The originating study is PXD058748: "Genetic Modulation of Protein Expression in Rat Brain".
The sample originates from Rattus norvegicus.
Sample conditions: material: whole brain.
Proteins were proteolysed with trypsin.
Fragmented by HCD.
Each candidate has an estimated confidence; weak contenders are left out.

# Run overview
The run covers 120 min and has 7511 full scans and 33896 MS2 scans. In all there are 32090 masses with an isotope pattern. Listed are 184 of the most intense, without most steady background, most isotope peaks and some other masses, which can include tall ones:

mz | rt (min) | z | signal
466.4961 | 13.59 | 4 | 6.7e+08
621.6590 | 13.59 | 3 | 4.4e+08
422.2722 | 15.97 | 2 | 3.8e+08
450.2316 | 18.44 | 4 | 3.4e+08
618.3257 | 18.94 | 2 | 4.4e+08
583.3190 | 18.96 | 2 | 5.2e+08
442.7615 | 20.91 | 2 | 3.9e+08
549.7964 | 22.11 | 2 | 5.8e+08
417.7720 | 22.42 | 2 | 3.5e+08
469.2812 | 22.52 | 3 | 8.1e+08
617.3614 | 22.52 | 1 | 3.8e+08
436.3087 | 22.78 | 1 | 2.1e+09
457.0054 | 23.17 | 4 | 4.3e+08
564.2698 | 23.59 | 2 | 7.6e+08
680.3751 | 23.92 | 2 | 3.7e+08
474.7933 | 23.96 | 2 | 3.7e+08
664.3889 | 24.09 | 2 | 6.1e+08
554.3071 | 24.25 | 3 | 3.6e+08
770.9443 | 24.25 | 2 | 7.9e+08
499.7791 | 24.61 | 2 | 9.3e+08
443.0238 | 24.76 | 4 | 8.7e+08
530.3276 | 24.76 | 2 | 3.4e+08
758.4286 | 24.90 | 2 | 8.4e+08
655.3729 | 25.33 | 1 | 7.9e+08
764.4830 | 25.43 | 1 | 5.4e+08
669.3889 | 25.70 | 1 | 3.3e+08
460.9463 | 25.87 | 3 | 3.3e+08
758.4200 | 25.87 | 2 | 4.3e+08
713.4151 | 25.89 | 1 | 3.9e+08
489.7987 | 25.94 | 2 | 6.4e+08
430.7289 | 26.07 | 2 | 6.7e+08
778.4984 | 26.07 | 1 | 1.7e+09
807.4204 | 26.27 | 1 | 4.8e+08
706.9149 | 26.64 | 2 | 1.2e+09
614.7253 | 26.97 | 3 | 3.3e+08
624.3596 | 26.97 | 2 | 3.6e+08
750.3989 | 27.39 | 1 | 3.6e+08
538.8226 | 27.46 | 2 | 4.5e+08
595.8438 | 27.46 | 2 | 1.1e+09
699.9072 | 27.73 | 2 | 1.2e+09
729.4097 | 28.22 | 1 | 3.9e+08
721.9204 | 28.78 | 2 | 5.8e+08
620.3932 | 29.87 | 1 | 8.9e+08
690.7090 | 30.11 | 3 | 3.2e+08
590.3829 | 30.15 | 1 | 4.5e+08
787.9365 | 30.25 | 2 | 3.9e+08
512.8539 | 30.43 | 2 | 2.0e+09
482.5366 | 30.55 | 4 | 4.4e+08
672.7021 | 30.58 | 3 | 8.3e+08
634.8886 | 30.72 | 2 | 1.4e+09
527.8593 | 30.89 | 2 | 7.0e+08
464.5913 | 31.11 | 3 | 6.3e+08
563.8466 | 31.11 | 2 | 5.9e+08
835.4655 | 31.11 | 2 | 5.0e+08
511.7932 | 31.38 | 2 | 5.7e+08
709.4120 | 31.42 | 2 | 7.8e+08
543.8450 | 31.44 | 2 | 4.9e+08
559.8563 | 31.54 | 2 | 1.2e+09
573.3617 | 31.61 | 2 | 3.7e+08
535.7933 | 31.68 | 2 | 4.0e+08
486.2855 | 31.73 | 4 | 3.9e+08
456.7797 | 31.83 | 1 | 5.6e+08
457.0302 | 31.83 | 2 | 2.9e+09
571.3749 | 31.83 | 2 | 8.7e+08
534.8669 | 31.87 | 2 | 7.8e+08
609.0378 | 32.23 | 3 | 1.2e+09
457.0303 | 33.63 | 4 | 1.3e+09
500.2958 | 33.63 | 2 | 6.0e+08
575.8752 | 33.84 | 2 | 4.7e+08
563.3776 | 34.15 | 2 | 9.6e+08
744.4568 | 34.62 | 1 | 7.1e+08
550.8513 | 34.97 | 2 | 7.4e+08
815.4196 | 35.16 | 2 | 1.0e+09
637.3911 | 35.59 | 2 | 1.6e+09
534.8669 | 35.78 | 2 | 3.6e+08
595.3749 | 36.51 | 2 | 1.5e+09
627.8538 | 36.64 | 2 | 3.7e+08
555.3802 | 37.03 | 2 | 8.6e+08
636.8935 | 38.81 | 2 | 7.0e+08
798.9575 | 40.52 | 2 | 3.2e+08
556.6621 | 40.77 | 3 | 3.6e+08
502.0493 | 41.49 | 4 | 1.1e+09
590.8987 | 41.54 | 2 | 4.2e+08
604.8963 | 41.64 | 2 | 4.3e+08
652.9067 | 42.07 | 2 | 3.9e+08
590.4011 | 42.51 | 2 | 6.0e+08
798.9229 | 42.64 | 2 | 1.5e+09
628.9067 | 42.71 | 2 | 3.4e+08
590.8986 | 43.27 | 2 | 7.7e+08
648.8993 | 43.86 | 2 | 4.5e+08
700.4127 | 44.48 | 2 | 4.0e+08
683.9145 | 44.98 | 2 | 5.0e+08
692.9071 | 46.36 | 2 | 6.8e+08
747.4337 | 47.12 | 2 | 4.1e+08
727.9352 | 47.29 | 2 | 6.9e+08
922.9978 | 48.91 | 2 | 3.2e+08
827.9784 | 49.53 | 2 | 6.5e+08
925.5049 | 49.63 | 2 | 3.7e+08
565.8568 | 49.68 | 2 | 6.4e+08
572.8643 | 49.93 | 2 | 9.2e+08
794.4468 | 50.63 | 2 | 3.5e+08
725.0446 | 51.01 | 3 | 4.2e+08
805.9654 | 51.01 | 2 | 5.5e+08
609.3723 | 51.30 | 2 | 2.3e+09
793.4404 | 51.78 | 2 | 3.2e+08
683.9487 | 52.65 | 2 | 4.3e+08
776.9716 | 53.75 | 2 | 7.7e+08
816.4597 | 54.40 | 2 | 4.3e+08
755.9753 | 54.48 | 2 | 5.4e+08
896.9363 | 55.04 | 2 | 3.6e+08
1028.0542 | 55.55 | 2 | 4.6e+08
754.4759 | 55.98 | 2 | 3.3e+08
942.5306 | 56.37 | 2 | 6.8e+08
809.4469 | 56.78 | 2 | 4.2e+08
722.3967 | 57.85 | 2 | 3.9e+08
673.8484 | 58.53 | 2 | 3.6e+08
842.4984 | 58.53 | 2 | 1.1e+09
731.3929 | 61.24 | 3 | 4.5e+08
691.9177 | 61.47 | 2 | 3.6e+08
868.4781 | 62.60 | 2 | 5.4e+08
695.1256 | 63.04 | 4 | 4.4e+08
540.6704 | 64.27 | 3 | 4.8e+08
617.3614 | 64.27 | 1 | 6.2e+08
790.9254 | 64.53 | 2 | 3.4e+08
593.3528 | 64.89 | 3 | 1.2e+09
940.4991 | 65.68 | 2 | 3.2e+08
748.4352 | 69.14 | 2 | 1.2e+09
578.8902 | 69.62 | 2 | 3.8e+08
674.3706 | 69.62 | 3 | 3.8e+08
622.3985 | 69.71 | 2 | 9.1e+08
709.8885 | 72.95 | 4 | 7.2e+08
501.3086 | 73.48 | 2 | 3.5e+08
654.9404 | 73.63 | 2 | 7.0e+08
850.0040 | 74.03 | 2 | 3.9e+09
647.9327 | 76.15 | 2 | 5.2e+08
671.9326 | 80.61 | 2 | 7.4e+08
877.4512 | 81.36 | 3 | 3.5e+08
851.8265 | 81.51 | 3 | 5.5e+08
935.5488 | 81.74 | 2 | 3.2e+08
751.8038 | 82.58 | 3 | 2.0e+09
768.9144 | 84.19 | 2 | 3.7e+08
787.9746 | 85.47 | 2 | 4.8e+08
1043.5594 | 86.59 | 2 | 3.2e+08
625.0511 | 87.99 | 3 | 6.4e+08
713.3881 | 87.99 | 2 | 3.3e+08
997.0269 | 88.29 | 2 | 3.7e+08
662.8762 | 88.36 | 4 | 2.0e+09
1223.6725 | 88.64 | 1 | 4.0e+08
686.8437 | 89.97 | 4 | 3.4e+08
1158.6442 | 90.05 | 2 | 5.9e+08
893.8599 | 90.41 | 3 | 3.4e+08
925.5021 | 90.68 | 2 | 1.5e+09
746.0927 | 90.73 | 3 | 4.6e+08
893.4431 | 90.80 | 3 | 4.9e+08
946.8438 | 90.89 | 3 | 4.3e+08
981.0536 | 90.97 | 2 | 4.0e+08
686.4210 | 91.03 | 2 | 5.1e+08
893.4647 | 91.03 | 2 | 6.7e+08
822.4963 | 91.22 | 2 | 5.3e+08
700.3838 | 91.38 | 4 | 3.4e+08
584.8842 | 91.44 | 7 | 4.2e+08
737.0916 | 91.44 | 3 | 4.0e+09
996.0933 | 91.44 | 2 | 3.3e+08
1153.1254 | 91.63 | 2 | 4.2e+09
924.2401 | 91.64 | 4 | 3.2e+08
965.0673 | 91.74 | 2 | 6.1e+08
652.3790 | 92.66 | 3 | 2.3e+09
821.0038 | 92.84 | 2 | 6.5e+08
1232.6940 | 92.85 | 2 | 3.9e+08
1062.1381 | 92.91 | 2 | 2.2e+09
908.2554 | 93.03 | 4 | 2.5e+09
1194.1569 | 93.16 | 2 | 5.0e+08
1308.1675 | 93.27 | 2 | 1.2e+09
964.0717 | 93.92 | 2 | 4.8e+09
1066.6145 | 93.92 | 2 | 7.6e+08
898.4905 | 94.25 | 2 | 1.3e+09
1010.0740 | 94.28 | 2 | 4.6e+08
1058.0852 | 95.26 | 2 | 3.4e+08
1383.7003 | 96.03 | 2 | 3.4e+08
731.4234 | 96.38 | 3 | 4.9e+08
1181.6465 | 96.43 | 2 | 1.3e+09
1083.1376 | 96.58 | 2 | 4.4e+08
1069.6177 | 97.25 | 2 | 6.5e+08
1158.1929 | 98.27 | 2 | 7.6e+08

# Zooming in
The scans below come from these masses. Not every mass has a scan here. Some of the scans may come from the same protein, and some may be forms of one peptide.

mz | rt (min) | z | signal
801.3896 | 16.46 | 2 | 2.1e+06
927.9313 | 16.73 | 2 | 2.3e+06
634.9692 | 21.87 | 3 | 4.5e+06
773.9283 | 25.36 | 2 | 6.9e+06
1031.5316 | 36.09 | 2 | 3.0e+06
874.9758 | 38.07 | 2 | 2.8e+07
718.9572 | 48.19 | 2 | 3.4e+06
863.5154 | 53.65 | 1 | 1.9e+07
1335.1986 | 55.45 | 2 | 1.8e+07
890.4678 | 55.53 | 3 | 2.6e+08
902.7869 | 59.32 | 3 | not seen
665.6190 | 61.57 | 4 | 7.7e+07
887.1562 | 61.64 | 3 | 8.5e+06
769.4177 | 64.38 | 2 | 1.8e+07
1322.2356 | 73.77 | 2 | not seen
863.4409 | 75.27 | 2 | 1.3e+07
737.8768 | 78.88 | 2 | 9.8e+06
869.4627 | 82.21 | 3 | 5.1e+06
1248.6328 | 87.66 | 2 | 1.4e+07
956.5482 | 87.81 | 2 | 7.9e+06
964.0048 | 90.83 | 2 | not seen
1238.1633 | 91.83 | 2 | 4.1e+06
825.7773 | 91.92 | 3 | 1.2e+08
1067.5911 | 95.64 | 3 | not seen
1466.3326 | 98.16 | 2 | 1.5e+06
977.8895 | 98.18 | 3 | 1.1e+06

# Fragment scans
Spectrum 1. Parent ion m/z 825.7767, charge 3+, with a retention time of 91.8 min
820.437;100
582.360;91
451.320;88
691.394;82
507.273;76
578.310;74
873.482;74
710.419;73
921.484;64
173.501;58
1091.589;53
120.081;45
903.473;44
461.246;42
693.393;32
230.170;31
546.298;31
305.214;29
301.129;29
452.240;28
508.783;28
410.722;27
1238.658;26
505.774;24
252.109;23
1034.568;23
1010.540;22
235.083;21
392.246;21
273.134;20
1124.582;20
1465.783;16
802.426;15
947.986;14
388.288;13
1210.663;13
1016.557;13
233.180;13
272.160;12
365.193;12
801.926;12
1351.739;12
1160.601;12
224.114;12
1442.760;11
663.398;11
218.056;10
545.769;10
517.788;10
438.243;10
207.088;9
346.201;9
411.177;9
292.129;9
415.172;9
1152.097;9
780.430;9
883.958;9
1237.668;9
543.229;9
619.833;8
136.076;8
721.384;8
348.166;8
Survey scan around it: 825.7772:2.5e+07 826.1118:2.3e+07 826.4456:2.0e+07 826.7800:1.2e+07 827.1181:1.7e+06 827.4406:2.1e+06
Suggested sequence: (tmtpro)-SDALETLGFLNHYQMK(tmtpro) (99%)
Source protein: Heterogeneous nuclear ribonucleoprotein L (Hnrnpl, F1LQ48)
Interpreted peaks: imm(F) at 120.081, imm(Y) at 136.076, internal NH-CO at 224.114, internal NH at 252.109, internal TLG at 272.160, internal HY-CO at 273.134, internal YQ at 292.129, internal HY at 301.129, whole tag at 305.214, internal LNH at 365.193, b1 at 392.246, internal NHY at 415.172, y1 at 451.320, y5²⁺ at 505.774, b2 at 507.273, internal NHYQ at 543.229, b3 at 578.310, y2 at 582.360, a4 at 663.398, b4 at 691.394, y3-NH3 at 693.393, y3 at 710.419, y9²⁺ at 721.384, b12²⁺ at 801.926, b5-H2O at 802.426, b5 at 820.437, y4 at 873.482, y12-H2O²⁺ at 883.958, b6-H2O at 903.473, b6 at 921.484, y5 at 1010.540, b7-H2O at 1016.557, b7 at 1034.568, b8 at 1091.589, y6 at 1124.582, a9 at 1210.663, y7 at 1237.668, b9 at 1238.658, b10 at 1351.739, b11 at 1465.783

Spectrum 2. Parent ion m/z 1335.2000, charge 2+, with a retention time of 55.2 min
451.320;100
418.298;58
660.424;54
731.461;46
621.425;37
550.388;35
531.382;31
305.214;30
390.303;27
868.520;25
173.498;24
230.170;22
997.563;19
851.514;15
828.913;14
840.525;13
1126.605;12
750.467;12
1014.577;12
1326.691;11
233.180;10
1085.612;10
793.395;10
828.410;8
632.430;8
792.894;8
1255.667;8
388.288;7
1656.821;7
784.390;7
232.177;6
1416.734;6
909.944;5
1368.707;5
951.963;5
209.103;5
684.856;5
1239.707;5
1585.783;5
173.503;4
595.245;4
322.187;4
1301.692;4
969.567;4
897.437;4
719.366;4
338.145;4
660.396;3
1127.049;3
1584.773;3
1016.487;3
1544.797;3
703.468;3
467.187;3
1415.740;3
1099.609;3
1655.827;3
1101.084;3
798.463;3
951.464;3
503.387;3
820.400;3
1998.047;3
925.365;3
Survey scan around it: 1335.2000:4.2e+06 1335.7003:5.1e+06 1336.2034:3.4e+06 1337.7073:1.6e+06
Suggested sequence: (tmtpro)-LLEAHEEQNSEAYTEAVK(tmtpro) (99%)
Source protein: Beta-soluble NSF attachment protein (Napb, P85969)
Interpreted peaks: internal AH at 209.103, whole tag at 305.214, internal EAH at 338.145, a1 at 390.303, b1 at 418.298, y1 at 451.320, internal EAHE at 467.187, a2 at 503.387, b2 at 531.382, y2 at 550.388, y3 at 621.425, a3 at 632.430, b3 at 660.424, b9²⁺ at 684.856, a4 at 703.468, b10-H2O²⁺ at 719.366, b4 at 731.461, y4 at 750.467, b11²⁺ at 792.894, b11²⁺ 13C at 793.395, b12²⁺ at 828.410, b12²⁺ 13C at 828.913, a5 at 840.525, y5 at 851.514, b5 at 868.520, b13²⁺ at 909.944, b14-H2O²⁺ at 951.464, b14-NH3²⁺ at 951.963, a6 at 969.567, b6 at 997.563, y6 at 1014.577, y7 at 1085.612, b7 at 1126.605, y9 at 1301.692, precursor-NH3²⁺ at 1326.691, b9 at 1368.707, y10 at 1415.740, b11 at 1584.773, b11 13C at 1585.783, b12 at 1655.827

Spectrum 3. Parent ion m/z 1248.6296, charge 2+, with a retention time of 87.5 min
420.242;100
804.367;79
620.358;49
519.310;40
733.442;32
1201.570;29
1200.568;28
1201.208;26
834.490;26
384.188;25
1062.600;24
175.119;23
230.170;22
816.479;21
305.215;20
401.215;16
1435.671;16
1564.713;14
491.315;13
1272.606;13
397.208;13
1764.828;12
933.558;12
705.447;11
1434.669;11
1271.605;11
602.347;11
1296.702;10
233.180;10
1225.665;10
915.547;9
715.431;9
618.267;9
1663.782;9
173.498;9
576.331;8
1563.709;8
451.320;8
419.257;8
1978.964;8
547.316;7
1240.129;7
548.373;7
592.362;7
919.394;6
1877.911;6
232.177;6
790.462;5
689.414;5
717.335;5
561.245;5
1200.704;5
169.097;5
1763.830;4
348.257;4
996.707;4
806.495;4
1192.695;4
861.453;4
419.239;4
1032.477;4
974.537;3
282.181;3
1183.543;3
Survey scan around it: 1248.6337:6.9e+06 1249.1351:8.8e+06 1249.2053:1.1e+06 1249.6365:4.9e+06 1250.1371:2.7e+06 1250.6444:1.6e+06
Suggested sequence: (tmtpro)-DVTLTVEYAPALDSVGC(cam)PER (99%)
Source protein: Intercellular adhesion molecule 5 (Icam5, D4A435)
Interpreted peaks: internal AP at 169.097, y1 at 175.119, internal PAL at 282.181, whole tag at 305.215, y3-NH3 at 384.188, internal PALD at 397.208, y3 at 401.215, b1 at 420.242, a2 at 491.315, b2 at 519.310, y4 at 561.245, a3 at 592.362, b3-H2O at 602.347, y5 at 618.267, b3 at 620.358, a4 at 705.447, b4-H2O at 715.431, y6 at 717.335, b4 at 733.442, y7 at 804.367, a5 at 806.495, b5-H2O at 816.479, b5 at 834.490, b6-H2O at 915.547, y8 at 919.394, b6 at 933.558, y9 at 1032.477, b7 at 1062.600, y11-NH3 at 1183.543, y11 at 1200.568, y11 13C at 1201.570, b8 at 1225.665, precursor-NH3²⁺ at 1240.129, y12 at 1271.605, y12 13C at 1272.606, b9 at 1296.702, y13 at 1434.669, y13 13C at 1435.671, y14 at 1563.709, y14 13C at 1564.713, y16 at 1763.830

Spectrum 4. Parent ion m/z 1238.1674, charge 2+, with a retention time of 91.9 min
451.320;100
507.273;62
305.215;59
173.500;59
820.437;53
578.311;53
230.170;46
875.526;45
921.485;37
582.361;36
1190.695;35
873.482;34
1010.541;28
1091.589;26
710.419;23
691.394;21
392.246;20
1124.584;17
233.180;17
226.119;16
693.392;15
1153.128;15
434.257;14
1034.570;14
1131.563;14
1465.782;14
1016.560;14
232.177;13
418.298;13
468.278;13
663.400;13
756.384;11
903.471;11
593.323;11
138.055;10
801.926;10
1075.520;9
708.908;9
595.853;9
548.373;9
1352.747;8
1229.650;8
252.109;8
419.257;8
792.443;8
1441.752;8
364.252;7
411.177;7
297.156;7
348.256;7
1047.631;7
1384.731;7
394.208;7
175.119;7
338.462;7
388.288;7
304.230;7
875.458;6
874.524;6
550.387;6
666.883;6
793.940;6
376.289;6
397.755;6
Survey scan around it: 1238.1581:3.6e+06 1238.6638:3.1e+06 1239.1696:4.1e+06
The same neutral mass as scan 1, in a different charge state and at about the same time. Shared peaks include scan 1's b11, b12²⁺, y1, y2, y3, y4, y5 and y6.
Suggested sequence: (tmtpro)-SDALETLGFLNHYQMK(tmtpro) (99%)
Source protein: Heterogeneous nuclear ribonucleoprotein L (Hnrnpl, F1LQ48)
Interpreted peaks: internal NH at 252.109, whole tag at 305.215, a1 at 364.252, b1 at 392.246, y1 at 451.320, b2 at 507.273, b3 at 578.311, y2 at 582.361, a4 at 663.400, b4 at 691.394, y3-NH3 at 693.392, y3 at 710.419, a5 at 792.443, b12²⁺ at 801.926, b5 at 820.437, y4 at 873.482, b6-H2O at 903.471, b6 at 921.485, y5 at 1010.541, b7-H2O at 1016.560, b7 at 1034.570, b8 at 1091.589, y6 at 1124.584, precursor-NH3²⁺ at 1229.650, y8 at 1384.731, y9 at 1441.752, b11 at 1465.782

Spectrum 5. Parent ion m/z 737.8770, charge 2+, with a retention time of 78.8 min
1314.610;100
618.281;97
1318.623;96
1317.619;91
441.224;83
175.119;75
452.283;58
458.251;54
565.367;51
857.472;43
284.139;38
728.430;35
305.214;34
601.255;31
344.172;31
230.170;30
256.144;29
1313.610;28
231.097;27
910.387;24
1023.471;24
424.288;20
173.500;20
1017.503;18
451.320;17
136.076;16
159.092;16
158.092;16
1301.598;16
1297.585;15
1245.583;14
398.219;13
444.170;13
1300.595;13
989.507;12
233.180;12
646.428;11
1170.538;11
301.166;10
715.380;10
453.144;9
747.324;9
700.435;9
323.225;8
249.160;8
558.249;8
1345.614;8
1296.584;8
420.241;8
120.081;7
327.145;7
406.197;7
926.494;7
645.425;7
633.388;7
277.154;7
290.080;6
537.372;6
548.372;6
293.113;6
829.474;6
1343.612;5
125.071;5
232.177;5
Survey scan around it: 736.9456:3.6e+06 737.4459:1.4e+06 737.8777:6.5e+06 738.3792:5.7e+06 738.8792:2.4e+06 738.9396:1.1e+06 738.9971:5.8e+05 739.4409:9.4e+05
Suggested sequence: (tmtpro)-FLYEC(cam)PWR (99%)
Source protein: Pyruvate carboxylase, mitochondrial (Pc, P52873)
Interpreted peaks: imm(F) at 120.081, imm(Y) at 136.076, y1-NH3 at 158.092, imm(W) at 159.092, y1 at 175.119, internal LY-CO at 249.160, internal PW-CO at 256.144, internal LY at 277.154, internal PW at 284.139, internal EC(cam) at 290.080, internal YE at 293.113, whole tag at 305.214, y2-NH3 at 344.172, internal LYE at 406.197, a1 at 424.288, y3-NH3 at 441.224, internal C(cam)PW at 444.170, b1 at 452.283, internal YEC(cam) at 453.144, y3 at 458.251, a2 at 537.372, b2 at 565.367, y4-NH3 at 601.255, y4 at 618.281, a3 at 700.435, b3 at 728.430, y5 at 747.324, a4 at 829.474, b4 at 857.472, y6 at 910.387, a5 at 989.507, b5 at 1017.503, y7 at 1023.471

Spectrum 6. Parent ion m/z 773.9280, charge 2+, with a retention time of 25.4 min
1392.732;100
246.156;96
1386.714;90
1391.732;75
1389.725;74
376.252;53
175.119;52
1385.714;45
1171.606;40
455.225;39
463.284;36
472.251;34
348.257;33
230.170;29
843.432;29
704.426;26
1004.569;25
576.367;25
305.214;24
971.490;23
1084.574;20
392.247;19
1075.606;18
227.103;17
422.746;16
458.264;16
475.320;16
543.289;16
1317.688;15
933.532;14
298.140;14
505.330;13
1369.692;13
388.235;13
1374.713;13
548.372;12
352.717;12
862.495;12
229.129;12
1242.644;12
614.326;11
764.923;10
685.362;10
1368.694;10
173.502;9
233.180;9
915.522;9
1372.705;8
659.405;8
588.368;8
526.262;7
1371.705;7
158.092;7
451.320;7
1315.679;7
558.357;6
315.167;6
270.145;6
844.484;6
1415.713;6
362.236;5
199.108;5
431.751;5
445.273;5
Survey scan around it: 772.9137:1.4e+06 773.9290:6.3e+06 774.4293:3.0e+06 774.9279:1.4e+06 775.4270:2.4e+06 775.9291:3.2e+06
Suggested sequence: (tmtpro)-ASLQASAAAPEAR (99%)
Source protein: AMP deaminase 2 (Ampd2, Q02356)
Interpreted peaks: y1-NH3 at 158.092, y1 at 175.119, internal PE-CO at 199.108, internal PE at 227.103, y2-NH3 at 229.129, y2 at 246.156, internal APE at 298.140, whole tag at 305.214, a1 at 348.257, b1 at 376.252, b2-H2O at 445.273, y4-NH3 at 455.225, b2 at 463.284, y4 at 472.251, y5-NH3 at 526.262, y5 at 543.289, a3 at 548.372, b3-H2O at 558.357, b3 at 576.367, y6 at 614.326, y7 at 685.362, b4 at 704.426, precursor-H2O²⁺ at 764.923, y9 at 843.432, b6-H2O at 844.484, b6 at 862.495, b7-H2O at 915.522, b7 at 933.532, y10 at 971.490, b8 at 1004.569, b9 at 1075.606, y11 at 1084.574, y12 at 1171.606

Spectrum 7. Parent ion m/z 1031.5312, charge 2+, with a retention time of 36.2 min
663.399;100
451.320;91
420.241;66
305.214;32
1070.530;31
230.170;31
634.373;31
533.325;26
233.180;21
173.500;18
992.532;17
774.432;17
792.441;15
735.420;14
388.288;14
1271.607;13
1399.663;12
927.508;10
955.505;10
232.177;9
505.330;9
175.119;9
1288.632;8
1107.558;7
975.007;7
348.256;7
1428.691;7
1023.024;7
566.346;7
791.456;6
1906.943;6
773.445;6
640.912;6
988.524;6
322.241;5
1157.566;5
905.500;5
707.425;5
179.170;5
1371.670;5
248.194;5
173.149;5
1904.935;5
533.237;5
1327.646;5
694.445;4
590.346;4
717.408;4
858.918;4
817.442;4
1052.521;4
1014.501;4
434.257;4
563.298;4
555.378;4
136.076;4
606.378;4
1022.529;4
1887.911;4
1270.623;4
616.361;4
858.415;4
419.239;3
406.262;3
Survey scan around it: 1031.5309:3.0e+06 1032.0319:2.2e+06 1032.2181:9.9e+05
Suggested sequence: (tmtpro)-DLTTGYDSNQPDK(tmtpro) (99%)
Source protein: Phosphoglucomutase 2 (Pgm2, F7FLB2)
Interpreted peaks: imm(Y) at 136.076, whole tag at 305.214, b1 at 420.241, y1 at 451.320, a2 at 505.330, b2 at 533.325, y2 at 566.346, a3 at 606.378, b3-H2O at 616.361, b3 at 634.373, y3 at 663.399, a4 at 707.425, b4-H2O at 717.408, b4 at 735.420, y4-H2O at 773.445, b5-H2O at 774.432, y4 at 791.456, b5 at 792.441, y5 at 905.500, a6 at 927.508, b6 at 955.505, y6 at 992.532, precursor-H2O²⁺ at 1022.529, precursor-NH3²⁺ at 1023.024, b7-H2O at 1052.521, b7 at 1070.530, y7 at 1107.558, b8 at 1157.566, y8 at 1270.623, b9 at 1271.607, y9 at 1327.646, a10 at 1371.670, b10 at 1399.663, y10 at 1428.691

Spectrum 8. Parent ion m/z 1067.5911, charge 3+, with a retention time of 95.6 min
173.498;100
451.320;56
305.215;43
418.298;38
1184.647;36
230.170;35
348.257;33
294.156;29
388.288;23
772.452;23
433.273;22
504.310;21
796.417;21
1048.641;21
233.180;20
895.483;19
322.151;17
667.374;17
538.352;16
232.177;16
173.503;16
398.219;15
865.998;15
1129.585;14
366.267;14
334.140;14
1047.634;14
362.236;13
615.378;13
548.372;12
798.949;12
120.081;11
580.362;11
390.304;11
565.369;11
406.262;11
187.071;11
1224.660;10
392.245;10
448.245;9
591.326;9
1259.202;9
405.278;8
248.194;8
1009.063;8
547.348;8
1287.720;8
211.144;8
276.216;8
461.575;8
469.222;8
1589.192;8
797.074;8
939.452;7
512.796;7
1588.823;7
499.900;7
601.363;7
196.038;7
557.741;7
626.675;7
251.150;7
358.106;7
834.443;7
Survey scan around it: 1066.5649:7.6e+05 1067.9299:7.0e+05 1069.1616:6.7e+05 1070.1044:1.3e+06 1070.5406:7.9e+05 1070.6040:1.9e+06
Suggested sequence: (tmtpro)-GAAYEVFSIIDNK(tmtpro)PSIDSFSK(tmtpro) (99%)
Source protein: P-type phospholipid transporter (Abcb1a, A0A9K3Y745)
Interpreted peaks: imm(F) at 120.081, whole tag at 305.215, b1 at 362.236, a2 at 405.278, b2 at 433.273, y1 at 451.320, b3 at 504.310, y2 at 538.352, b4 at 667.374, y4 at 772.452, b5 at 796.417, y10²⁺ at 865.998, b6 at 895.483, b13²⁺ at 1009.063, b8 at 1129.585, y8 at 1184.647, b9-H2O at 1224.660

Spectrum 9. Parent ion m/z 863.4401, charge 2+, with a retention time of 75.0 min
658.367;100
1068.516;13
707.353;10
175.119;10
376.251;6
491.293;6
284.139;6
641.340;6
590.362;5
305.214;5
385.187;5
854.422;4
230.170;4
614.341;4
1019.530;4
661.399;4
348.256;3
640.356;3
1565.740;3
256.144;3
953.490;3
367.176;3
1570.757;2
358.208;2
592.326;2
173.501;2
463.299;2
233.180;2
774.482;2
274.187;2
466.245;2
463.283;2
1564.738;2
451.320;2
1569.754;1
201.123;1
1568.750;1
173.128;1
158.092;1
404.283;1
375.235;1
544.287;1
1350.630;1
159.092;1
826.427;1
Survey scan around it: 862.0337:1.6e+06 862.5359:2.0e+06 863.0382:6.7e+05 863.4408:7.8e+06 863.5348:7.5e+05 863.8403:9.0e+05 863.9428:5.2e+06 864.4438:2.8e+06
Suggested sequence: (tmtpro)-ASEDFVDPWTVR (99%)
Source protein: Tryptophan--tRNA ligase, cytoplasmic (Wars1, Q6P7B0)
Interpreted peaks: y1-NH3 at 158.092, imm(W) at 159.092, internal TV-CO at 173.128, y1 at 175.119, internal TV at 201.123, internal PW-CO at 256.144, y2 at 274.187, internal PW at 284.139, whole tag at 305.214, a1 at 348.256, y3-NH3 at 358.208, internal PWT-H2O at 367.176, y3 at 375.235, b1 at 376.251, internal PWT at 385.187, b2 at 463.283, y4-NH3 at 544.287, b3 at 592.326, y5-H2O at 640.356, y5-NH3 at 641.340, y5 at 658.367, b4 at 707.353, a5 at 826.427, b5 at 854.422, b6 at 953.490, y8 at 1019.530, b7 at 1068.516, y11 at 1350.630

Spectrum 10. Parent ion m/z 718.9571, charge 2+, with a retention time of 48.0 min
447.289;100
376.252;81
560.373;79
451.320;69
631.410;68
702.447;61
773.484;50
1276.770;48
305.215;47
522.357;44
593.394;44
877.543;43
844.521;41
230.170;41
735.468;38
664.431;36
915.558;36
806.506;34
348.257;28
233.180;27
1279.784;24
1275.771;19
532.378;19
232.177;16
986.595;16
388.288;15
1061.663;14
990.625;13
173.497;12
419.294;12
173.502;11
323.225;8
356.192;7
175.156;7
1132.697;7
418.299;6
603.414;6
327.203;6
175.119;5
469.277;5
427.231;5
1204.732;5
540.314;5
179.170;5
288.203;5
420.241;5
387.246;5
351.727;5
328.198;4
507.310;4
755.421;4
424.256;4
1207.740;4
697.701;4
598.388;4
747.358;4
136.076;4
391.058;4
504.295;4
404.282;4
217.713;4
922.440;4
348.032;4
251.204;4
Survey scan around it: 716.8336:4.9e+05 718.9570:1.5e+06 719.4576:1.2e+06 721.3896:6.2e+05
Suggested sequence: (tmtpro)-AAIAAAAAAK(tmtpro) (99%)
Source protein: Large ribosomal subunit protein eL14 (Rpl14, Q63507)
Interpreted peaks: whole tag at 305.215, internal AIAA at 327.203, a1 at 348.257, b1 at 376.252, a2 at 419.294, b2 at 447.289, y1 at 451.320, y2 at 522.357, a3 at 532.378, b3 at 560.373, y3 at 593.394, a4 at 603.414, b4 at 631.410, y4 at 664.431, b5 at 702.447, y5 at 735.468, b6 at 773.484, y6 at 806.506, b7 at 844.521, y7 at 877.543, b8 at 915.558, b9 at 986.595, y8 at 990.625, y9 at 1061.663

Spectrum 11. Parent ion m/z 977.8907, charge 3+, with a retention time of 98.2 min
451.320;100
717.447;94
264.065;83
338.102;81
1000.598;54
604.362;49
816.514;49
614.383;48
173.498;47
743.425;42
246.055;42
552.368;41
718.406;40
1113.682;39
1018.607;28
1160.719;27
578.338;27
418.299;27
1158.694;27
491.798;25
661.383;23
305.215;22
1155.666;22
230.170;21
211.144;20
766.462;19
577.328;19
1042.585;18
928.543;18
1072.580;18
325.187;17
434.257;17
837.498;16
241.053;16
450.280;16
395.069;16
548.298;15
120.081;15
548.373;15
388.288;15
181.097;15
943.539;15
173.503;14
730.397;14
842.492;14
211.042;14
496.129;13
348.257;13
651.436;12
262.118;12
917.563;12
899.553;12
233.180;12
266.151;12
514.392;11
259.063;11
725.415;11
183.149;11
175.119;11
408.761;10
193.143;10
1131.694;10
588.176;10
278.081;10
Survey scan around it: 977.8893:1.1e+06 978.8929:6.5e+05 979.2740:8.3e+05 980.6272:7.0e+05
Suggested sequence: (tmtpro)-LGEIVTTIPTIGFNVETVEYK(tmtpro) (99%)
Source protein: ADP-ribosylation factor 5 (Arf5, P84083) (or a close relative)
Interpreted peaks: imm(F) at 120.081, internal IP-CO at 183.149, internal IP at 211.144, internal FN at 262.118, whole tag at 305.215, b1 at 418.299, y1 at 451.320, y7-H2O²⁺ at 577.328, b3 at 604.362, y2 at 614.383, b4 at 717.447, y3-H2O at 725.415, y3 at 743.425, b5 at 816.514, y4 at 842.492, b6-H2O at 899.553, b6 at 917.563, y5 at 943.539, b7-H2O at 1000.598, b7 at 1018.607, y6 at 1072.580, b8-H2O at 1113.682, b8 at 1131.694

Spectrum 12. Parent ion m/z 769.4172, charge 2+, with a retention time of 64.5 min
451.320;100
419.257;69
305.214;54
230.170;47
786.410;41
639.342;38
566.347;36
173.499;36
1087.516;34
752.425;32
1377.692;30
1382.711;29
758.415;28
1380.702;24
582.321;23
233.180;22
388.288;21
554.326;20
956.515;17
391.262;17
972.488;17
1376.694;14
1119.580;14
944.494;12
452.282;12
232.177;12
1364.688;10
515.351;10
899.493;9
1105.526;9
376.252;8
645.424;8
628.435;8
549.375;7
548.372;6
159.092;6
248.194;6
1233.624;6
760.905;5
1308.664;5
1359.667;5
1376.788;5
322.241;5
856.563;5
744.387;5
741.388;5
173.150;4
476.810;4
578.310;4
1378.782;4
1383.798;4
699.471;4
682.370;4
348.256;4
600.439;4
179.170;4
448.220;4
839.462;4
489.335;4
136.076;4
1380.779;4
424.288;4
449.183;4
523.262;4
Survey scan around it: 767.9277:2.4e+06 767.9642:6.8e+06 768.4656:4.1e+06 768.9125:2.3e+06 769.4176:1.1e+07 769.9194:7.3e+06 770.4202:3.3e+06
Suggested sequence: (tmtpro)-NYGFWDK(tmtpro) (99%)
Source protein: Hyaluronan and proteoglycan link protein 1 (Hapln1, P03994)
Interpreted peaks: imm(Y) at 136.076, imm(W) at 159.092, whole tag at 305.214, a1 at 391.262, b1 at 419.257, internal FWD at 449.183, y1 at 451.320, a2 at 554.326, y2 at 566.347, b2 at 582.321, b3 at 639.342, y3 at 752.425, a4 at 758.415, precursor-NH3²⁺ at 760.905, b4 at 786.410, y4 at 899.493, a5 at 944.494, y5 at 956.515, b5 at 972.488, b6 at 1087.516, y6 at 1119.580

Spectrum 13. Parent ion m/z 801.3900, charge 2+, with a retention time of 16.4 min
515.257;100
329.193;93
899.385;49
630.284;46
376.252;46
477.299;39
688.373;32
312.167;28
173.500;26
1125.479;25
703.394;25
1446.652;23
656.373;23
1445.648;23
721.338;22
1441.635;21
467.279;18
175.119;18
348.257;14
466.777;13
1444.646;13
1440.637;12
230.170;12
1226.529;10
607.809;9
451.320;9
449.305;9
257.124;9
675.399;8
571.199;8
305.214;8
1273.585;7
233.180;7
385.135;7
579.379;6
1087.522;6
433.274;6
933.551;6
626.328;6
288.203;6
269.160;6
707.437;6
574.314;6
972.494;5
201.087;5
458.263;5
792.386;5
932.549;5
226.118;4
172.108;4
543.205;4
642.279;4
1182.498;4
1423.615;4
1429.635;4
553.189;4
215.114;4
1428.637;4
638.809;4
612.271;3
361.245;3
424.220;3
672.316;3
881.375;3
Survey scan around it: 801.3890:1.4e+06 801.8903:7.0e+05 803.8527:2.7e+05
Suggested sequence: (tmtpro)-ATPEPGDDGEPGR (99%)
Source protein: Rho guanine nucleotide exchange factor 1 (Arhgef1, A0A0G2JU01)
Interpreted peaks: y1 at 175.119, y2-NH3 at 215.114, whole tag at 305.214, y3-NH3 at 312.167, y3 at 329.193, a1 at 348.257, b1 at 376.252, internal PGDD at 385.135, a2 at 449.305, b2 at 477.299, y5 at 515.257, internal PGDDGE at 571.199, y6-H2O at 612.271, y6 at 630.284, a4 at 675.399, b4 at 703.394, precursor-H2O²⁺ at 792.386, y9-H2O at 881.375, y9 at 899.385, b7 at 972.494, b8 at 1087.522, y11 at 1125.479, y12 at 1226.529, b10 at 1273.585

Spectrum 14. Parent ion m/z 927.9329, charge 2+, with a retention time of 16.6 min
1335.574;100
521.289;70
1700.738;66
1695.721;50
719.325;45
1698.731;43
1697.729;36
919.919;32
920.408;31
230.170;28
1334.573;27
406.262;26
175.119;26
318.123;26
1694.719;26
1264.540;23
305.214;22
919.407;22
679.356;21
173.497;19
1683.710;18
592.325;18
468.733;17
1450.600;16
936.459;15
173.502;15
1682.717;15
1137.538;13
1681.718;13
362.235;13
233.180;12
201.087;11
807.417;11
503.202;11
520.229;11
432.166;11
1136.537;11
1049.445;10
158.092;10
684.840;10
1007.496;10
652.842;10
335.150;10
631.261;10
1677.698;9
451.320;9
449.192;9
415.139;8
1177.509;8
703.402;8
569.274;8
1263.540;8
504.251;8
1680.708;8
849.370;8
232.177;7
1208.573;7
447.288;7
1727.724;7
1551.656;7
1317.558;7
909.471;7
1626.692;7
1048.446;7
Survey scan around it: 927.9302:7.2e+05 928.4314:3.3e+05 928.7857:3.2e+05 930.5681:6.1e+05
Suggested sequence: (tmtpro)-TDASQEAEAQANC(cam)R (99%)
Source protein: Exportin-5 (Xpo5, A0A8I6AKL8)
Interpreted peaks: y1-NH3 at 158.092, y1 at 175.119, whole tag at 305.214, y2-NH3 at 318.123, y2 at 335.150, b1 at 406.262, y3-NH3 at 432.166, y3 at 449.192, y4-NH3 at 503.202, y4 at 520.229, b2 at 521.289, b3 at 592.325, y5-NH3 at 631.261, b4 at 679.356, y6 at 719.325, b5 at 807.417, y8 at 919.407, b6 at 936.459, b7 at 1007.496, y9 at 1048.446, b8 at 1136.537, b8 13C at 1137.538, y11 at 1263.540, y12-NH3 at 1317.558, y12 at 1334.573

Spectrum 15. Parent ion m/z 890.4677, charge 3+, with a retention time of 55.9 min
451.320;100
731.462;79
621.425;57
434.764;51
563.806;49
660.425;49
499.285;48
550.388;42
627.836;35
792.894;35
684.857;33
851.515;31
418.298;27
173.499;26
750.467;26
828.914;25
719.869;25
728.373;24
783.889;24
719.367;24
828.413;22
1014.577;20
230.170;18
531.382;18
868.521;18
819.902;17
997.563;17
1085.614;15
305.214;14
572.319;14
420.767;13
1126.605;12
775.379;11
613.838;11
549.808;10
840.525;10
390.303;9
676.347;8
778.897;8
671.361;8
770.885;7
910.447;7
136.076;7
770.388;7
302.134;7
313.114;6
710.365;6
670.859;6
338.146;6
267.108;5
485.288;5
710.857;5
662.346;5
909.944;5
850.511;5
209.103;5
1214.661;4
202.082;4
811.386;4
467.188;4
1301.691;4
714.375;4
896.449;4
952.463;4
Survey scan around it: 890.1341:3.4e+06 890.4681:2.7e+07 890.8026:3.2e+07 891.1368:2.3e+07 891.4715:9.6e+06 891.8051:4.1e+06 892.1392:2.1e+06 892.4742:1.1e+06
The same neutral mass as scan 2, in a different charge state. Recurring here: scan 2's y1, y2, y3, y4, y5, y6, y7 and y9.
Suggested sequence: (tmtpro)-LLEAHEEQNSEAYTEAVK(tmtpro) (99%)
Source protein: Beta-soluble NSF attachment protein (Napb, P85969)
Interpreted peaks: imm(Y) at 136.076, internal NS at 202.082, internal AH at 209.103, internal HE at 267.108, internal TEA at 302.134, whole tag at 305.214, internal EAH at 338.146, a1 at 390.303, b1 at 418.298, b5²⁺ at 434.764, y1 at 451.320, internal EAHE at 467.188, b6²⁺ at 499.285, b2 at 531.382, y2 at 550.388, b7²⁺ at 563.806, y3 at 621.425, b8²⁺ at 627.836, b3 at 660.425, b9-NH3²⁺ at 676.347, b9²⁺ at 684.857, b10-H2O²⁺ at 719.367, b10-H2O²⁺ 13C at 719.869, b10²⁺ at 728.373, b4 at 731.462, y4 at 750.467, b11-H2O²⁺ at 783.889, b11²⁺ at 792.894, b12-NH3²⁺ at 819.902, b12²⁺ at 828.413, b12²⁺ 13C at 828.914, a5 at 840.525, b5-H2O at 850.511, y5 at 851.515, b5 at 868.521, b13²⁺ at 909.944, b13²⁺ 13C at 910.447, b6 at 997.563, y6 at 1014.577, y7 at 1085.614, b7 at 1126.605, y8 at 1214.661, y9 at 1301.691

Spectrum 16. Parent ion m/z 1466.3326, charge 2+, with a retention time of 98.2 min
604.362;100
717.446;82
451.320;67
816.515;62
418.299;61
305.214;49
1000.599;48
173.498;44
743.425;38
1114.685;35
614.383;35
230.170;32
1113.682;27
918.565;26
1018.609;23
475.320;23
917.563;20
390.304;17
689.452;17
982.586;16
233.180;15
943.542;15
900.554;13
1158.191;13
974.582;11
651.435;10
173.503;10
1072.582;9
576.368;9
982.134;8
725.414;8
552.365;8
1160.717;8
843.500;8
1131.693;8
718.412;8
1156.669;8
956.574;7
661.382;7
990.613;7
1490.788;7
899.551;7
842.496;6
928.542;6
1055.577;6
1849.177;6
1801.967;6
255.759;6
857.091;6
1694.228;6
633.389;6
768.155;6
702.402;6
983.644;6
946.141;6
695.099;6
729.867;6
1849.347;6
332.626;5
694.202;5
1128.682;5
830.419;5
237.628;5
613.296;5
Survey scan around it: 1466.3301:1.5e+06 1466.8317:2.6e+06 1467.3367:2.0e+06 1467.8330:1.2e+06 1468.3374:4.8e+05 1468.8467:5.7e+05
Same neutral mass as scan 11, at another charge and at about the same time. Shared peaks include scan 11's b7, b8, y1, y2, y3, y4, y5 and y6.
Suggested sequence: (tmtpro)-LGEIVTTIPTIGFNVETVEYK(tmtpro) (99%)
Source protein: ADP-ribosylation factor 5 (Arf5, P84083) (or a close relative)
Interpreted peaks: whole tag at 305.214, a1 at 390.304, b1 at 418.299, y1 at 451.320, b2 at 475.320, a3 at 576.368, b3 at 604.362, y2 at 614.383, a4 at 689.452, b4 at 717.446, y3-H2O at 725.414, y3 at 743.425, b5 at 816.515, y4 at 842.496, b6-H2O at 899.551, b6 at 917.563, y5 at 943.542, a7 at 990.613, b7-H2O at 1000.599, b7 at 1018.609, y6 at 1072.582, b8-H2O at 1113.682, b8-H2O 13C at 1114.685, b8 at 1131.693

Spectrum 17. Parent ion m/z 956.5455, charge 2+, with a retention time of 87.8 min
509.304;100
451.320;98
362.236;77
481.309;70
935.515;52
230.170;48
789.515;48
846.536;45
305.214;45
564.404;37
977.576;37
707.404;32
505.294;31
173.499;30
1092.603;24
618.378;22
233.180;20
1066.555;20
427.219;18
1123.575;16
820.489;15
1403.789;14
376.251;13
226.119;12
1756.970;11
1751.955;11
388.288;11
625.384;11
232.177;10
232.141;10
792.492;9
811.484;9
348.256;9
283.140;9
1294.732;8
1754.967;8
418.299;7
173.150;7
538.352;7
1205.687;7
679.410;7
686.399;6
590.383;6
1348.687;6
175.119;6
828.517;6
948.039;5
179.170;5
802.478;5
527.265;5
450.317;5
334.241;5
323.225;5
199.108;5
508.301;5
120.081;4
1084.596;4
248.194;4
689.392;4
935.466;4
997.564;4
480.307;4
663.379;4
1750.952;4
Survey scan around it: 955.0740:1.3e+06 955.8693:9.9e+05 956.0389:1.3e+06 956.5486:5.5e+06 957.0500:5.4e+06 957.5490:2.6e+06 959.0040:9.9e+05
Suggested sequence: (tmtpro)-GFPTIDMGPQLK(tmtpro) (99%)
Source protein: protein-tyrosine-phosphatase (Ptprd, A0ABK0LD14)
Interpreted peaks: imm(F) at 120.081, internal PT at 199.108, internal PQ at 226.119, internal GPQ at 283.140, whole tag at 305.214, a1 at 334.241, b1 at 362.236, internal PTID at 427.219, y1 at 451.320, a2 at 481.309, b2 at 509.304, y2 at 564.404, a4 at 679.410, b4-H2O at 689.392, b4 at 707.404, y4 at 789.515, a5 at 792.492, b5-H2O at 802.478, b5 at 820.489, y5 at 846.536, b6 at 935.515, precursor-NH3²⁺ at 948.039, y6 at 977.576, b7 at 1066.555, y7 at 1092.603, b8 at 1123.575, y8 at 1205.687, b10 at 1348.687, y10 at 1403.789

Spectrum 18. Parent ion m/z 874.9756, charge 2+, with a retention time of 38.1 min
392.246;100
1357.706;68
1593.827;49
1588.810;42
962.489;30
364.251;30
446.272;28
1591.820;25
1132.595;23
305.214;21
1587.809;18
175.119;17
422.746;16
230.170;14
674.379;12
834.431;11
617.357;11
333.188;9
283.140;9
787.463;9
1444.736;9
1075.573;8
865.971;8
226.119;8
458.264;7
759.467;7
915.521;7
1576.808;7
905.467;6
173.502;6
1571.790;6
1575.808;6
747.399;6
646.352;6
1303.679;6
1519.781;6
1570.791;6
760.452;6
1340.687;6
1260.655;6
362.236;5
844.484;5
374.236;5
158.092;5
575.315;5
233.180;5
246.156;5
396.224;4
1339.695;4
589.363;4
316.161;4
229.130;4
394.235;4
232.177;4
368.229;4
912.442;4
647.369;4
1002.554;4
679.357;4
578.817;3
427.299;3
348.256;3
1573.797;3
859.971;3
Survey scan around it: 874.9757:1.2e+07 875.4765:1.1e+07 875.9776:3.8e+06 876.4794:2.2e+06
Suggested sequence: (tmtpro)-SPQGLGASTAEISAR (99%)
Source protein: protein-tyrosine-phosphatase (Ptprd, A0ABK0LD14)
Interpreted peaks: y1-NH3 at 158.092, y1 at 175.119, internal PQ at 226.119, y2-NH3 at 229.130, y2 at 246.156, internal PQG at 283.140, whole tag at 305.214, y3-NH3 at 316.161, y3 at 333.188, a1 at 364.251, b1 at 392.246, internal PQGL at 396.224, y4 at 446.272, y5 at 575.315, a3 at 589.363, b3 at 617.357, y6 at 646.352, b4 at 674.379, y14²⁺ at 679.357, y7 at 747.399, a5 at 759.467, b5 at 787.463, y8 at 834.431, b6 at 844.484, precursor-H2O²⁺ at 865.971, y9 at 905.467, b7 at 915.521, y10 at 962.489, b8 at 1002.554, y11 at 1075.573, y12 at 1132.595, y13 at 1260.655, b11 at 1303.679, y14-H2O at 1339.695, y14-NH3 at 1340.687, y14 at 1357.706

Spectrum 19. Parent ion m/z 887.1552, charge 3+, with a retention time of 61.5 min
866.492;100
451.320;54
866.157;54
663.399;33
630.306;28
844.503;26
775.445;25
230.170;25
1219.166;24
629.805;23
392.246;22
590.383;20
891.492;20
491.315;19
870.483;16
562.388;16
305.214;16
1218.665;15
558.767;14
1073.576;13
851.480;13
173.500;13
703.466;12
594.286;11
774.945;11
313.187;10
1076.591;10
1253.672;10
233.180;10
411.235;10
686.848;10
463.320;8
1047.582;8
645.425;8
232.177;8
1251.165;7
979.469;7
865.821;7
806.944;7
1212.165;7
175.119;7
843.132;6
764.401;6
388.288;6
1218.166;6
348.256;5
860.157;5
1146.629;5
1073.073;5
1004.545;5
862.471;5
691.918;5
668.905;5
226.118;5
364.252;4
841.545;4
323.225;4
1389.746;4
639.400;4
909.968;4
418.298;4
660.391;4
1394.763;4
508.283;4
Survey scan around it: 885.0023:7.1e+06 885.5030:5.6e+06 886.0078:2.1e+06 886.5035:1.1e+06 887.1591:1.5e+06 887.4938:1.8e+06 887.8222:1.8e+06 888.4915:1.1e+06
Suggested sequence: (tmtpro)-SVVLM(ox)SHLGRPDGVPMPDK(tmtpro) (90%)
Source protein: Phosphoglycerate kinase 1 (Pgk1, P16617)
Interpreted peaks: whole tag at 305.214, a1 at 364.252, b1 at 392.246, y1 at 451.320, a2 at 463.320, b2 at 491.315, a3 at 562.388, b3 at 590.383, y3 at 663.399, b4 at 703.466, b12²⁺ at 806.944, precursor-CH4SO³⁺ at 865.821, y5 at 891.492, y7 at 1047.582

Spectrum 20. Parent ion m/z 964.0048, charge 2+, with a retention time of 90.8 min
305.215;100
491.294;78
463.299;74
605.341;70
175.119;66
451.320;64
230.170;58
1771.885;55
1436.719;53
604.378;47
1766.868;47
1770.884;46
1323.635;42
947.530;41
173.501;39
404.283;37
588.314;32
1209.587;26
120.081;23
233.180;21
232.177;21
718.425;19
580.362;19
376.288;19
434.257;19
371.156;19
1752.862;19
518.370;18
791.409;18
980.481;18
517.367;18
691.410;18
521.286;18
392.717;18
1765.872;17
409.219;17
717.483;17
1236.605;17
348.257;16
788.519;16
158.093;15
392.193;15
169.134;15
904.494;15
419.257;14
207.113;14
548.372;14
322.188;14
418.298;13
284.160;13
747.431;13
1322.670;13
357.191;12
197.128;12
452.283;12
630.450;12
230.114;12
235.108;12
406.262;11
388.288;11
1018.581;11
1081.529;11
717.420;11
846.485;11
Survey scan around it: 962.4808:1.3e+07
Suggested sequence: (tmtpro)-WLSC(cam)ETQLPVSFR (99%)
Source protein: U5 small nuclear ribonucleoprotein 200 kDa helicase (Snrnp200, F1LNJ2)
Interpreted peaks: imm(F) at 120.081, y1-NH3 at 158.093, internal PV-CO at 169.134, y1 at 175.119, internal PV at 197.128, internal SF-CO at 207.113, internal TQ at 230.114, internal SF at 235.108, internal PVS at 284.160, whole tag at 305.215, y2 at 322.188, y3-NH3 at 392.193, y3 at 409.219, a1 at 463.299, b1 at 491.294, y5-NH3 at 588.314, b2 at 604.378, y5 at 605.341, b3 at 691.410, y6 at 718.425, y7 at 846.485, y8 at 947.530, b5 at 980.481, b6 at 1081.529, b7 at 1209.587, y10 at 1236.605, b8 at 1322.670, y11 at 1323.635, y12 at 1436.719

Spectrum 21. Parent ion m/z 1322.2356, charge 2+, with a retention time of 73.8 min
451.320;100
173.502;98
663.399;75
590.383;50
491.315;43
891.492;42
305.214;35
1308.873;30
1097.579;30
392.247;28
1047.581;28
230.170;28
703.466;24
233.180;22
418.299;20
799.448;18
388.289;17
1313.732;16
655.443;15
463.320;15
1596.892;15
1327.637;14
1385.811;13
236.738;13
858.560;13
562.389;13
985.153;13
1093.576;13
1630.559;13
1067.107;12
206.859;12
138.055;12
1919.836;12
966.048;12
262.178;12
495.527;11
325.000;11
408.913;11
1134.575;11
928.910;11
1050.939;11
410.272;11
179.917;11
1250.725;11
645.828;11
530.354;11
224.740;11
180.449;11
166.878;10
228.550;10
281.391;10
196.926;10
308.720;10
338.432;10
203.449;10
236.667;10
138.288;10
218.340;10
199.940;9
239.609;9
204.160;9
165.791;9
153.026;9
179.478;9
Against scan 19, this peptide measures about 15.99 Da lighter. Recurring here: that scan's b1, b2, b3, b4, y1, y3, y5 and y7.
Suggested sequence: (tmtpro)-SVVLMSHLGRPDGVPMPDK(tmtpro) (90%)
Source protein: Phosphoglycerate kinase 1 (Pgk1, P16617)
Interpreted peaks: whole tag at 305.214, b1 at 392.247, y1 at 451.320, a2 at 463.320, b2 at 491.315, a3 at 562.389, b3 at 590.383, y3 at 663.399, b4 at 703.466, y5 at 891.492, y7 at 1047.581, b12 at 1596.892

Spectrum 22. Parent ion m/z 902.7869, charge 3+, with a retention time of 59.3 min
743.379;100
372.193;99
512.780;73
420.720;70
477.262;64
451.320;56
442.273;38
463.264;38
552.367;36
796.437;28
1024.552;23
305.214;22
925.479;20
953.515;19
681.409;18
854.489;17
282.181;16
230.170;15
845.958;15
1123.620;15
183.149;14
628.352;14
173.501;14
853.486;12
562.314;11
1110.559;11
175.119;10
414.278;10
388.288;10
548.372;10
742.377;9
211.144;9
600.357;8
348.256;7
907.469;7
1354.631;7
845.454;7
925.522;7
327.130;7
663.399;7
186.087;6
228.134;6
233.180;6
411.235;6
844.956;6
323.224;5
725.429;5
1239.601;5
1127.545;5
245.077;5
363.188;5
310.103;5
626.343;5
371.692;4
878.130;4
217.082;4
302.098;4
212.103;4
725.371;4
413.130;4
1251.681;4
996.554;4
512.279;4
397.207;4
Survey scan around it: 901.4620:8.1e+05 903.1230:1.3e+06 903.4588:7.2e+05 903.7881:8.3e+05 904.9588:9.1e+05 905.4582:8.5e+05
Suggested sequence: (tmtpro)-HWDPLAVQTDEGQEDETK(tmtpro) (99%)
Source protein: Breast cancer anti-estrogen resistance protein 3 homolog (Bcar3, D3ZAZ5)
Interpreted peaks: internal PL-CO at 183.149, internal GQ at 186.087, internal PL at 211.144, internal TD at 217.082, internal VQ at 228.134, internal DE at 245.077, internal PLA at 282.181, internal DEG at 302.098, whole tag at 305.214, b3-H2O²⁺ at 363.188, b3²⁺ at 372.193, internal DPLA at 397.207, a1 at 414.278, b4²⁺ at 420.720, b1 at 442.273, y1 at 451.320, b5²⁺ at 477.262, b6²⁺ at 512.780, y2 at 552.367, b7²⁺ at 562.314, a2 at 600.357, b8²⁺ at 626.343, b2 at 628.352, y3-H2O at 663.399, y3 at 681.409, b3-H2O at 725.371, b3 at 743.379, y4 at 796.437, y5-H2O at 907.469, y5 at 925.479, a5 at 925.522, b5 at 953.515, a6 at 996.554, b6 at 1024.552, y7 at 1110.559, b7 at 1123.620, y8 at 1239.601, b8 at 1251.681, y9 at 1354.631

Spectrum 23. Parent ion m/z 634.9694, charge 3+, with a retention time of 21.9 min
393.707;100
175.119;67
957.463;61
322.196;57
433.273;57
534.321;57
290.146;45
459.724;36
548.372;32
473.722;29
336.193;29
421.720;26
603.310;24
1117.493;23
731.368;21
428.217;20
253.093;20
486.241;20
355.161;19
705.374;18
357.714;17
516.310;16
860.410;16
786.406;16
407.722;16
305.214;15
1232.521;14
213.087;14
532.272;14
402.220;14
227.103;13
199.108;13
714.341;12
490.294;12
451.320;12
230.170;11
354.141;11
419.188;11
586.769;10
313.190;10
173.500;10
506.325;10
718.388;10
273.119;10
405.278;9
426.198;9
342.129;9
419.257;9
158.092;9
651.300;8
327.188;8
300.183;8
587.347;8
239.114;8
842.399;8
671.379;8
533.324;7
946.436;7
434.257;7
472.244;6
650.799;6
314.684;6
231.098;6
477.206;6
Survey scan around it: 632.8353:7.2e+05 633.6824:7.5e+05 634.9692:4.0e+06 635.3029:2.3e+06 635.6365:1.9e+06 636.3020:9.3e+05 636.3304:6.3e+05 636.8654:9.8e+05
Suggested sequence: (tmtpro)-QTHDC(cam)PEQALEDR (99%)
Source protein: Neuropilin and tolloid-like protein 2 (Neto2, C6K2K4)
Interpreted peaks: y1-NH3 at 158.092, y1 at 175.119, internal PE-CO at 199.108, internal PE at 227.103, internal TH at 239.114, internal HD at 253.093, y2-NH3 at 273.119, y2 at 290.146, whole tag at 305.214, b3-H2O²⁺ at 327.188, b3²⁺ at 336.193, internal THD at 354.141, internal PEQ at 355.161, b4²⁺ at 393.707, a1 at 405.278, y3 at 419.188, internal PEQA at 426.198, b1 at 433.273, b5²⁺ at 473.722, a2 at 506.325, b2-H2O at 516.310, y4 at 532.272, b2 at 534.321, b7²⁺ at 586.769, y5 at 603.310, b8²⁺ at 650.799, b8²⁺ 13C at 651.300, b3 at 671.379, y6-NH3 at 714.341, y6 at 731.368, b4 at 786.406, y7-H2O at 842.399, y7 at 860.410, b5 at 946.436, y8 at 957.463, y9 at 1117.493, y10 at 1232.521

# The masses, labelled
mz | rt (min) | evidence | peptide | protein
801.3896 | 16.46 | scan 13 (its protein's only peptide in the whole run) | (tmtpro)-ATPEPGDDGEPGR | Arhgef1 (rests on one peptide)
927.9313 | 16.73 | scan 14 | (tmtpro)-TDASQEAEAQANC(cam)R | Xpo5
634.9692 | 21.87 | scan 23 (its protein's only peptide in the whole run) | (tmtpro)-QTHDC(cam)PEQALEDR | Neto2 (rests on one peptide)
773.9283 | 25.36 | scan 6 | (tmtpro)-ASLQASAAAPEAR | Ampd2
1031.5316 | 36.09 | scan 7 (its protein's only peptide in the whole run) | (tmtpro)-DLTTGYDSNQPDK(tmtpro) | Pgm2 (rests on one peptide)
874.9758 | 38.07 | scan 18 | (tmtpro)-SPQGLGASTAEISAR | Ptprd
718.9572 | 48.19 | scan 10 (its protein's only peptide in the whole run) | (tmtpro)-AAIAAAAAAK(tmtpro) | Rpl14 (rests on one peptide)
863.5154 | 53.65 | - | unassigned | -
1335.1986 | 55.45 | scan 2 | (tmtpro)-LLEAHEEQNSEAYTEAVK(tmtpro) | Napb
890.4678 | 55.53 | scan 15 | (tmtpro)-LLEAHEEQNSEAYTEAVK(tmtpro) | Napb
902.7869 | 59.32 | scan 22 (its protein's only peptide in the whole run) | (tmtpro)-HWDPLAVQTDEGQEDETK(tmtpro) | Bcar3 (rests on one peptide)
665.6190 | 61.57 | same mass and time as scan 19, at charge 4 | (tmtpro)-SVVLM(ox)SHLGRPDGVPMPDK(tmtpro) | Pgk1
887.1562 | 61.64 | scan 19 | (tmtpro)-SVVLM(ox)SHLGRPDGVPMPDK(tmtpro) | Pgk1
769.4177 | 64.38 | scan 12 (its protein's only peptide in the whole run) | (tmtpro)-NYGFWDK(tmtpro) | Hapln1 (rests on one peptide)
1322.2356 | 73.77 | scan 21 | (tmtpro)-SVVLMSHLGRPDGVPMPDK(tmtpro) | Pgk1
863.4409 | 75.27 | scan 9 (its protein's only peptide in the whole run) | (tmtpro)-ASEDFVDPWTVR | Wars1 (rests on one peptide)
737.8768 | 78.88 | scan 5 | (tmtpro)-FLYEC(cam)PWR | Pc
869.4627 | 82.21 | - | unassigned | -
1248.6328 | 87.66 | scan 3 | (tmtpro)-DVTLTVEYAPALDSVGC(cam)PER | Icam5
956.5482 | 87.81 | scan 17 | (tmtpro)-GFPTIDMGPQLK(tmtpro) | Ptprd
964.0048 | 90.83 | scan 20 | (tmtpro)-WLSC(cam)ETQLPVSFR | Snrnp200
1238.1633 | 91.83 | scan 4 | (tmtpro)-SDALETLGFLNHYQMK(tmtpro) | Hnrnpl
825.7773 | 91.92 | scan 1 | (tmtpro)-SDALETLGFLNHYQMK(tmtpro) | Hnrnpl
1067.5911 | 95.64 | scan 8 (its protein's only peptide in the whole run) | (tmtpro)-GAAYEVFSIIDNK(tmtpro)PSIDSFSK(tmtpro) | Abcb1a (rests on one peptide)
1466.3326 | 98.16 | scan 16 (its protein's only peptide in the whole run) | (tmtpro)-LGEIVTTIPTIGFNVETVEYK(tmtpro) | Arf5 (or a close relative) (rests on one peptide)
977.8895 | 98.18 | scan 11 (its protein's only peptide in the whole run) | (tmtpro)-LGEIVTTIPTIGFNVETVEYK(tmtpro) | Arf5 (or a close relative) (rests on one peptide)

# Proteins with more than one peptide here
- Scans 17 and 18: 2 peptides of protein-tyrosine-phosphatase (Ptprd, A0ABK0LD14). These scans cover residues 131-142 and 592-606 of its 1929 residues.